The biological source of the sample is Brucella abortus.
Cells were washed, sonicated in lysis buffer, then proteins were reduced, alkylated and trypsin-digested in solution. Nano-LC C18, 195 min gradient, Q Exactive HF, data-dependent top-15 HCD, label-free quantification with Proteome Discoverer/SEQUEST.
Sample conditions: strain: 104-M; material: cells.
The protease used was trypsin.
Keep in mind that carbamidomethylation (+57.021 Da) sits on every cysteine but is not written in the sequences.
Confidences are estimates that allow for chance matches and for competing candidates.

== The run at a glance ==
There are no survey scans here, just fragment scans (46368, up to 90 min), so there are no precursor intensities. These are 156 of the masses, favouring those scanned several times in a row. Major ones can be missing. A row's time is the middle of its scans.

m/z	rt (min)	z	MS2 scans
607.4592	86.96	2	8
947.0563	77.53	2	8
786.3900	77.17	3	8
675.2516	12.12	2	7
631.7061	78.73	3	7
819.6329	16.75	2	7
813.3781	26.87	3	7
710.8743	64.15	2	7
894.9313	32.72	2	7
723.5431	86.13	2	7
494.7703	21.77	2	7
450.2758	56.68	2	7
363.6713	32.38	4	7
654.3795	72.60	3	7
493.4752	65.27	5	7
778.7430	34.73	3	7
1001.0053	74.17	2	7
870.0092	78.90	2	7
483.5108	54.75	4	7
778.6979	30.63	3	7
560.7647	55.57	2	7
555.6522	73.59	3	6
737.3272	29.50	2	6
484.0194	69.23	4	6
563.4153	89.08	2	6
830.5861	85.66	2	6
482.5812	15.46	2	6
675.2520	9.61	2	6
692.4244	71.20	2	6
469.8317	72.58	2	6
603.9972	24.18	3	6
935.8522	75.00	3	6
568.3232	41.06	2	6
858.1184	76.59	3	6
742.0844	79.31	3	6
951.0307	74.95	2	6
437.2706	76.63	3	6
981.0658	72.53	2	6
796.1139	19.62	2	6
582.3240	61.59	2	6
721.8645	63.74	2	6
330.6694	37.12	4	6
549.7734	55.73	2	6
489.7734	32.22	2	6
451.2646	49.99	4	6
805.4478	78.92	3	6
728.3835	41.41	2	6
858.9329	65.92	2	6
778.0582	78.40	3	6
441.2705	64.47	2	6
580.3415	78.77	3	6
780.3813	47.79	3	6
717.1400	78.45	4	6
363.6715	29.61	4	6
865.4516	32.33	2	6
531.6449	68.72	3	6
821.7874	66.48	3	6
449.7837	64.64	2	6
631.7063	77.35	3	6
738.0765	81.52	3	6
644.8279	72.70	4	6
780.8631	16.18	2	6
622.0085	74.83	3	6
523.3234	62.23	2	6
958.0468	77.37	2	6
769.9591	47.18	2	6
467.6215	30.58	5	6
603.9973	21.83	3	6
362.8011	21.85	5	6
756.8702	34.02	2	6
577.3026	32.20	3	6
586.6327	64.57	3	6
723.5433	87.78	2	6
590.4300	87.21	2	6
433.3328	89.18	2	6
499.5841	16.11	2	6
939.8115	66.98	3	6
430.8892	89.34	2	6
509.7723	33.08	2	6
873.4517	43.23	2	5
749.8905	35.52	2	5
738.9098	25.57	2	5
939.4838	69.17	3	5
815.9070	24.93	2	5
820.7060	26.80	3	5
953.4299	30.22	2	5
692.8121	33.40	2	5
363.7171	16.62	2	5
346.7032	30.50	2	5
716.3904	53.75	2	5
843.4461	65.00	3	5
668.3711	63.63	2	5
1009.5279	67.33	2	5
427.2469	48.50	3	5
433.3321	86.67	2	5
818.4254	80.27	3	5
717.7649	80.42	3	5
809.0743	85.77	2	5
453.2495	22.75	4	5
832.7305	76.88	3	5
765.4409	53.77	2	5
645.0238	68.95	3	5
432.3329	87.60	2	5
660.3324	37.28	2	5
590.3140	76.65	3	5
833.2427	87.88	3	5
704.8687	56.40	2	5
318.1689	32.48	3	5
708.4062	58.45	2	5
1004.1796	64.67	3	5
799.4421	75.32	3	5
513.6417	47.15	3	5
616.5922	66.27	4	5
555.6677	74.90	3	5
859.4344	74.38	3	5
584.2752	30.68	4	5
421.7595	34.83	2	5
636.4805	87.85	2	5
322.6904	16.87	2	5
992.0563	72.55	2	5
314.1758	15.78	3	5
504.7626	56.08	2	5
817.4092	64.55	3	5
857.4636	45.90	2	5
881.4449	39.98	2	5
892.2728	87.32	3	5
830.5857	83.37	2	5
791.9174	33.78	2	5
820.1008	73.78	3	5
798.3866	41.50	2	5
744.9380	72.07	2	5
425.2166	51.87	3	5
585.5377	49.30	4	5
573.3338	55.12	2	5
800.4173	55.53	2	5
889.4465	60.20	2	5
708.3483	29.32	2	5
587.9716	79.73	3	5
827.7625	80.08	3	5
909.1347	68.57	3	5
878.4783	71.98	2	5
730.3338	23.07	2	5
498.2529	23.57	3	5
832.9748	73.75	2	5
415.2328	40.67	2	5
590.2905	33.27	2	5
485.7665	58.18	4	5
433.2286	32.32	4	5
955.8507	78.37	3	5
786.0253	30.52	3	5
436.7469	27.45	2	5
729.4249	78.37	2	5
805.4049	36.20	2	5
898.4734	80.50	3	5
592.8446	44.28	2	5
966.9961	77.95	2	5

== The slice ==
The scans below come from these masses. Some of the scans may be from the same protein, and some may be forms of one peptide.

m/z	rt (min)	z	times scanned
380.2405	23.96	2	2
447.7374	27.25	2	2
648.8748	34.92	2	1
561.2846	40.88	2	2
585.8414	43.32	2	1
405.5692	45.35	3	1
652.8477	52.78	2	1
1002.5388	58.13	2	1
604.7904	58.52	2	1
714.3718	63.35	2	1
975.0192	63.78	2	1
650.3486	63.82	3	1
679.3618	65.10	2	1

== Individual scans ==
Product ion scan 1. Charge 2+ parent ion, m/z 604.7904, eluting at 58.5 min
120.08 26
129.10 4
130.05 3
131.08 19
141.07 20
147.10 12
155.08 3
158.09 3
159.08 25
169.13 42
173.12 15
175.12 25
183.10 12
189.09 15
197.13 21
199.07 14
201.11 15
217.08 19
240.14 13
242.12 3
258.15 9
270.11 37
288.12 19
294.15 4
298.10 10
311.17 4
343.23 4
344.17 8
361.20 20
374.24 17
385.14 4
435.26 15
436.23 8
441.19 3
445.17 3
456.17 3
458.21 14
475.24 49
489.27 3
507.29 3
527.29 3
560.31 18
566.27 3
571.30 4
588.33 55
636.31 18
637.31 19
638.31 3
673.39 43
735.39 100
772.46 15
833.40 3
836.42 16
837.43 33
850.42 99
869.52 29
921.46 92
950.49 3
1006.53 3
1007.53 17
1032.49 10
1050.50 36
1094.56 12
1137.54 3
Peak labels: 175.12 (y1), 361.20 (y2), 475.24 (y3), 588.33 (y4), 735.39 (y5), 850.42 (y6), 921.46 (y7), 1050.50 (y8), 1137.54 (y9), 159.08 (b2), 288.12 (b3), 158.09 (y1-NH3), 344.17 (y2-NH3), 458.21 (y3-NH3), 571.30 (y4-NH3), 833.40 (y6-NH3), 1032.49 (y8-H2O), 141.07 (b2-H2O), 270.11 (b3-H2O), 456.17 (b5-H2O), 131.08 (a2), 189.09 (internal SE-CO), 199.07 (internal SE-H2O), 217.08 (internal SE), 120.08 (F immonium)
Top hit: ASEADFLNWR [secure]
Protein: RNA methyltransferase, TrmH family (BruAb1_0146, Q57FM6)

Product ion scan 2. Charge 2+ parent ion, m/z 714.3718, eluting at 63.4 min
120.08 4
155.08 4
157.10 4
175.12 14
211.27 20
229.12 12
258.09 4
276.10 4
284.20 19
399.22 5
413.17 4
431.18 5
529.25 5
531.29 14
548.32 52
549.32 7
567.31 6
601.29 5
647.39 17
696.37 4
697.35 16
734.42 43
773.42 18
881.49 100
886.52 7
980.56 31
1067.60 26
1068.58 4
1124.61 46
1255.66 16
Peak labels: 175.12 (y1), 548.32 (y4), 647.39 (y5), 734.42 (y6), 881.49 (y7), 980.56 (y8), 1067.60 (y9), 1124.61 (y10), 1255.66 (y11), 531.29 (y4-NH3), 155.08 (b2-H2O), 529.25 (b6-H2O), 258.09 (internal MGS-H2O), 276.10 (internal MGS), 120.08 (F immonium)
Top hit: ATMGSVFSVPLYR [secure]
Protein: RNA methyltransferase, TrmH family (BruAb1_0146, Q57FM6)

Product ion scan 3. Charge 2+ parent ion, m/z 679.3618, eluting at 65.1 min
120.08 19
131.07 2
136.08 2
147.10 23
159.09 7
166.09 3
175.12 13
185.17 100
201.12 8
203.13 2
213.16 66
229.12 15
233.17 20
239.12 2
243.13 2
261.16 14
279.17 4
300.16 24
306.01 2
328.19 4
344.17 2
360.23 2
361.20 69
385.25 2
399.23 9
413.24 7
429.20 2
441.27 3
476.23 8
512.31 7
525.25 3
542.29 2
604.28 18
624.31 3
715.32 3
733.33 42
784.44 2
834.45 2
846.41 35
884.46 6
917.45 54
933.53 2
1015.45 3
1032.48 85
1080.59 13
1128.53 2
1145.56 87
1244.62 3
Peak labels: 175.12 (y1), 361.20 (y2), 476.23 (y3), 604.28 (y4), 733.33 (y5), 846.41 (y6), 917.45 (y7), 1032.48 (y8), 1145.56 (y9), 1244.62 (y10), 213.16 (b2), 441.27 (b4), 512.31 (b5), 344.17 (y2-NH3), 715.32 (y5-H2O), 1015.45 (y8-NH3), 1128.53 (y9-NH3), 185.17 (a2), 201.12 (internal ID-CO), 229.12 (internal ID), 243.13 (internal LE), 300.16 (internal IDA), 328.19 (internal VID), 399.23 (internal VIDA), 413.24 (internal IDAL), 429.20 (internal DALE), 159.09 (W immonium)
Top hit: LVIDALEQDWR [secure]
Protein: RNA methyltransferase, TrmH family (BruAb1_0146, Q57FM6)

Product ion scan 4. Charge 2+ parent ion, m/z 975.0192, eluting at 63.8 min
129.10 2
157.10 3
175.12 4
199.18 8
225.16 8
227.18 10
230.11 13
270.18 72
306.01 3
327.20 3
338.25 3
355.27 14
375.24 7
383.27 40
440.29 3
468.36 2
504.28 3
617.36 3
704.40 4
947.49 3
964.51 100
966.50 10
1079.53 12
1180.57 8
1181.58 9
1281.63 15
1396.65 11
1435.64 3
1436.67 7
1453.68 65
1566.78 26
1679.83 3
Peak labels: 175.12 (y1), 375.24 (y3), 504.28 (y4), 617.36 (y5), 704.40 (y6), 964.51 (y8), 1079.53 (y9), 1180.57 (y10), 1281.63 (y11), 1396.65 (y12), 1453.68 (y13), 1566.78 (y14), 1679.83 (y15), 157.10 (b2), 270.18 (b3), 383.27 (b4), 947.49 (y8-NH3), 1436.67 (y13-NH3), 129.10 (a2), 355.27 (a4), 966.50 (prec-NH3(2+)), 199.18 (internal IL-CO), 227.18 (internal IL), 1181.58 (y10+i)
Top hit: GVILIGDTTDPYSLETVR [secure]
Protein: RNA methyltransferase, TrmH family (BruAb1_0146, Q57FM6)

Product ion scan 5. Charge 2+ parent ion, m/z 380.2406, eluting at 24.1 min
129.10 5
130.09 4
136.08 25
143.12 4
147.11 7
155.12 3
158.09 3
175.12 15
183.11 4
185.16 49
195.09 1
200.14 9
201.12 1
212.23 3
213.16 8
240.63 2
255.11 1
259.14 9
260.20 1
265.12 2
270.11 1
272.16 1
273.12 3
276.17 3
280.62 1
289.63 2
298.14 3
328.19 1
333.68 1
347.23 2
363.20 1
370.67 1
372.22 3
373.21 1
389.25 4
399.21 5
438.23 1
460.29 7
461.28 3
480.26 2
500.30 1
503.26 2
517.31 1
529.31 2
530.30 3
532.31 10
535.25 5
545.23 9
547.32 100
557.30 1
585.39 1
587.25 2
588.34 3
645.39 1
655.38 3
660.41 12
Peak labels: 175.12 (y1), 276.17 (y2), 389.25 (y3), 460.29 (y4), 547.32 (y5), 660.41 (y6), 213.16 (b2), 158.09 (y1-NH3), 259.14 (y2-NH3), 372.22 (y3-NH3), 529.31 (y5-H2O), 530.30 (y5-NH3), 185.16 (a2), 183.11 (internal IS-H2O), 201.12 (internal IS), 272.16 (internal ISA), 373.21 (internal SAIT)
Top hit: VISAITR [secure]
Protein: RNA methyltransferase, TrmH family (BruAb1_0146, Q57FM6)

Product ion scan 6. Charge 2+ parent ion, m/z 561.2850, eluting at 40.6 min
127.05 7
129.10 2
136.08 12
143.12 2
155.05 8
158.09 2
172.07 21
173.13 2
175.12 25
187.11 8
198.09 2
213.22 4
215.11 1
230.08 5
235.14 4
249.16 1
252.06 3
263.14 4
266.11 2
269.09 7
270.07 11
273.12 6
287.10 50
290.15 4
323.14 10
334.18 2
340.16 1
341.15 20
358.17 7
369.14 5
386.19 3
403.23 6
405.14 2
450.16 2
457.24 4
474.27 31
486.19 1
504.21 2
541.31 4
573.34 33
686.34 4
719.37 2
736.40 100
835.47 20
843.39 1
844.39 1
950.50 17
Peak labels: 175.12 (y1), 290.15 (y2), 403.23 (y3), 474.27 (y4), 573.34 (y5), 736.40 (y6), 835.47 (y7), 950.50 (y8), 172.07 (b2), 287.10 (b3), 158.09 (y1-NH3), 273.12 (y2-NH3), 457.24 (y4-NH3), 155.05 (b2-NH3), 269.09 (b3-H2O), 270.07 (b3-NH3), 369.14 (b4-NH3), 230.08 (internal ND), 235.14 (internal VY-CO), 263.14 (internal VY), 334.18 (internal YVA), 136.08 (Y immonium)
Top hit: GNDVYVALDR [secure]
Protein: RNA methyltransferase, TrmH family (BruAb1_0146, Q57FM6)

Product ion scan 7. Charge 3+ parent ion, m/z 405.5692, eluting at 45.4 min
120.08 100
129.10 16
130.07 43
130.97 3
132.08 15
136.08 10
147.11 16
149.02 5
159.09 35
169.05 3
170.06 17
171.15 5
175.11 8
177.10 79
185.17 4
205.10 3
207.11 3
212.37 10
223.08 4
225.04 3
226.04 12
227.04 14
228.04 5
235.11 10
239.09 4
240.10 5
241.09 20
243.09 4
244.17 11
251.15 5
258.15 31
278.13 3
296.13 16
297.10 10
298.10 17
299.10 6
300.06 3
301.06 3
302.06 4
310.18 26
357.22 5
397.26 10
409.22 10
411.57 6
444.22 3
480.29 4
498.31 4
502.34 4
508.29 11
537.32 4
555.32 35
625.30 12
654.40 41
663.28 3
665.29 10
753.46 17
Peak labels: 147.11 (y1), 397.26 (y3), 498.31 (y4), 555.32 (y5), 654.40 (y6), 753.46 (y7), 205.10 (b2), 129.10 (y1-H2O), 480.29 (y4-H2O), 537.32 (y5-H2O), 444.22 (b5-H2O), 177.10 (a2), 207.11 (internal FS-CO), 235.11 (internal FS), 251.15 (internal HL), 258.15 (internal SGL), 357.22 (internal SGLV), 409.22 (internal GTHL), 120.08 (F immonium)
Top hit: GFSGLVVGTHLK [secure]
Protein: RNA methyltransferase, TrmH family (BruAb1_0146, Q57FM6)

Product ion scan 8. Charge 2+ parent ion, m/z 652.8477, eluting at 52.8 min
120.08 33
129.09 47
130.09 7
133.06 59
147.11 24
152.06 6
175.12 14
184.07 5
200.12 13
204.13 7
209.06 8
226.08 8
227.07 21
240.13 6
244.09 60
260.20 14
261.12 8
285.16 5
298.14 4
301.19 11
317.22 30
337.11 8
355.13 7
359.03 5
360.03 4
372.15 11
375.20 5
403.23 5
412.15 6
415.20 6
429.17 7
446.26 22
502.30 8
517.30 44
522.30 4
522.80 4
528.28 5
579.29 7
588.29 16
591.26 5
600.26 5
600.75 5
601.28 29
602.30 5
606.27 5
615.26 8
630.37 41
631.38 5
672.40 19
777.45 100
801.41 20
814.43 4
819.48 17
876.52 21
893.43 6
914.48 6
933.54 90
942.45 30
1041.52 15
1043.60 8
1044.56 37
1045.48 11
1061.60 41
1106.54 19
Peak labels: 147.11 (y1), 260.20 (y2), 317.22 (y3), 446.26 (y4), 517.30 (y5), 777.45 (y7), 876.52 (y8), 933.54 (y9), 1061.60 (y10), 244.09 (b2), 372.15 (b3), 429.17 (b4), 1045.48 (b10), 130.09 (y1-NH3), 1043.60 (y10-H2O), 522.30 (y10-H2O(2+)), 522.80 (y10-NH3(2+)), 226.08 (b2-H2O), 227.07 (b2-NH3), 355.13 (b3-NH3), 412.15 (b4-NH3), 285.16 (internal QGV), 120.08 (F immonium)
Top hit: DQQGVFLAEGLK [secure]
Protein: RNA methyltransferase, TrmH family (BruAb1_0146, Q57FM6)

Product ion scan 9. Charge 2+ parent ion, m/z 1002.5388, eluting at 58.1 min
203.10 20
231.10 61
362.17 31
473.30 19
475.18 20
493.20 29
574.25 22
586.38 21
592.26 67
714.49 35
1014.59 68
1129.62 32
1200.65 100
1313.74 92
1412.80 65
Peak labels: -
Top hit: unidentified

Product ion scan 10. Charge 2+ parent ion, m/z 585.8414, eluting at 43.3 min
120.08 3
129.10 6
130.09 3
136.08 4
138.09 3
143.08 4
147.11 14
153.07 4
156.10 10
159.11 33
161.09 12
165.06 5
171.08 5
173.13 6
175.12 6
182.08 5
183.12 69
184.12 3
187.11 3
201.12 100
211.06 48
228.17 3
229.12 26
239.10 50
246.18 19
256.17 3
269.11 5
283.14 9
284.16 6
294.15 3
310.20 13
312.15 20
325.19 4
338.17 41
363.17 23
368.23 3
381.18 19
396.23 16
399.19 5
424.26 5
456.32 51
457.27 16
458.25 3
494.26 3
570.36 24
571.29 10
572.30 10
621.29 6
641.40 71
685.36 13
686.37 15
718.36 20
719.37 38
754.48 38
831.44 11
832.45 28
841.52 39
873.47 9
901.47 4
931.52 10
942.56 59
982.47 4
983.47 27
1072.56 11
Peak labels: 147.11 (y1), 246.18 (y2), 456.32 (y4), 570.36 (y5), 641.40 (y6), 754.48 (y7), 841.52 (y8), 942.56 (y9), 229.12 (b2), 129.10 (y1-H2O), 130.09 (y1-NH3), 228.17 (y2-H2O), 312.15 (b3-H2O), 399.19 (b4-H2O), 201.12 (a2), 283.14 (internal ANP), 325.19 (internal NPI), 396.23 (internal LANP), 424.26 (internal NPIV)
Top hit: EVTSLANPIVK [secure]
Protein: RNA methyltransferase, TrmH family (BruAb1_0146, Q57FM6)

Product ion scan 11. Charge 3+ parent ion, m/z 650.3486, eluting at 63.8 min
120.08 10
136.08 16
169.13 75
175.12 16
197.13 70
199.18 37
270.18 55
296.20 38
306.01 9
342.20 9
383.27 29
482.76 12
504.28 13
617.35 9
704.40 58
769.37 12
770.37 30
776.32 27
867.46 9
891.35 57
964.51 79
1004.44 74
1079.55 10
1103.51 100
The same neutral mass as scan 4, at another charge and at about the same time. Recurring here: scan 4's b3, b4, y1, y4, y5, y6, y8 and y9.
Peak labels: 175.12 (y1), 504.28 (y4), 617.35 (y5), 704.40 (y6), 867.46 (y7), 964.51 (y8), 482.76 (y8(2+)), 1079.55 (y9), 270.18 (b3), 383.27 (b4), 136.08 (Y immonium)
Top hit: GVILIGDTTDPYSLETVR [secure]
Protein: RNA methyltransferase, TrmH family (BruAb1_0146, Q57FM6)

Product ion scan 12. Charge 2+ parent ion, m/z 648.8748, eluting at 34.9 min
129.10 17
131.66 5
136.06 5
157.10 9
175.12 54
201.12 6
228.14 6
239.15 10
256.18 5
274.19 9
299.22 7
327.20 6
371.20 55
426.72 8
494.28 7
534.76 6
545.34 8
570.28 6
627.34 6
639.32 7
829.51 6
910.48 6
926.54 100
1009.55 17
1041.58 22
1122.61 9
Peak labels: 175.12 (y1), 545.34 (y5), 926.54 (y9), 1041.58 (y10), 256.18 (b2), 371.20 (b3), 639.32 (b6), 910.48 (b9), 1009.55 (b10), 1122.61 (b11), 239.15 (b2-NH3), 201.12 (internal TV), 228.14 (internal NL)
Top hit: VRDPGNLGTVIR [secure]
Protein: RNA methyltransferase, TrmH family (BruAb1_0146, Q57FM6)

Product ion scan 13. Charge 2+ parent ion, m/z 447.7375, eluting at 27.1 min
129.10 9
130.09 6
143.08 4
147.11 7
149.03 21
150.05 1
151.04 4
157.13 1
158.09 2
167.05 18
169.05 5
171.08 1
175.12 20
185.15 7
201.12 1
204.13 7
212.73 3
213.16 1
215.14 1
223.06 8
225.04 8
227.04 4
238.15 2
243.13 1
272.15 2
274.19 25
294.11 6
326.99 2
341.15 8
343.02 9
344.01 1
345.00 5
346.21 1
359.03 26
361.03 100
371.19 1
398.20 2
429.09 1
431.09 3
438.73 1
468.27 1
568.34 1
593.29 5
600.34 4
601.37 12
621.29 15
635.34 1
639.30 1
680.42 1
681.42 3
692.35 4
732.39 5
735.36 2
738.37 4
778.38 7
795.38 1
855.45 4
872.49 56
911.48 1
Peak labels: -
Top hit: no reliable match

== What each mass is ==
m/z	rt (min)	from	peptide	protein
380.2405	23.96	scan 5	VISAITR	RNA methyltransferase, TrmH family (Q57FM6)
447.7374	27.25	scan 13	unassigned	-
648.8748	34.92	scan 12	VRDPGNLGTVIR	RNA methyltransferase, TrmH family (Q57FM6)
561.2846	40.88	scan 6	GNDVYVALDR	RNA methyltransferase, TrmH family (Q57FM6)
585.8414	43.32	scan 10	EVTSLANPIVK	RNA methyltransferase, TrmH family (Q57FM6)
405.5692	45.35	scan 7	GFSGLVVGTHLK	RNA methyltransferase, TrmH family (Q57FM6)
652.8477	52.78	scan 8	DQQGVFLAEGLK	RNA methyltransferase, TrmH family (Q57FM6)
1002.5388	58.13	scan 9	unassigned	-
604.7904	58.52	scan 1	ASEADFLNWR	RNA methyltransferase, TrmH family (Q57FM6)
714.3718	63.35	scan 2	ATMGSVFSVPLYR	RNA methyltransferase, TrmH family (Q57FM6)
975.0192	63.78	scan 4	GVILIGDTTDPYSLETVR	RNA methyltransferase, TrmH family (Q57FM6)
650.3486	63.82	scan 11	GVILIGDTTDPYSLETVR	RNA methyltransferase, TrmH family (Q57FM6)
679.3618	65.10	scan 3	LVIDALEQDWR	RNA methyltransferase, TrmH family (Q57FM6)

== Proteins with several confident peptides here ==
- Scans 1, 2, 3, 4, 5, 6, 7, 8, 10, 11 and 12: 10 peptides of RNA methyltransferase, TrmH family (BruAb1_0146, Q57FM6). These scans cover residues 29-39, 51-73, 110-116, 141-162, 171-211 and 213-224 of its 297 residues.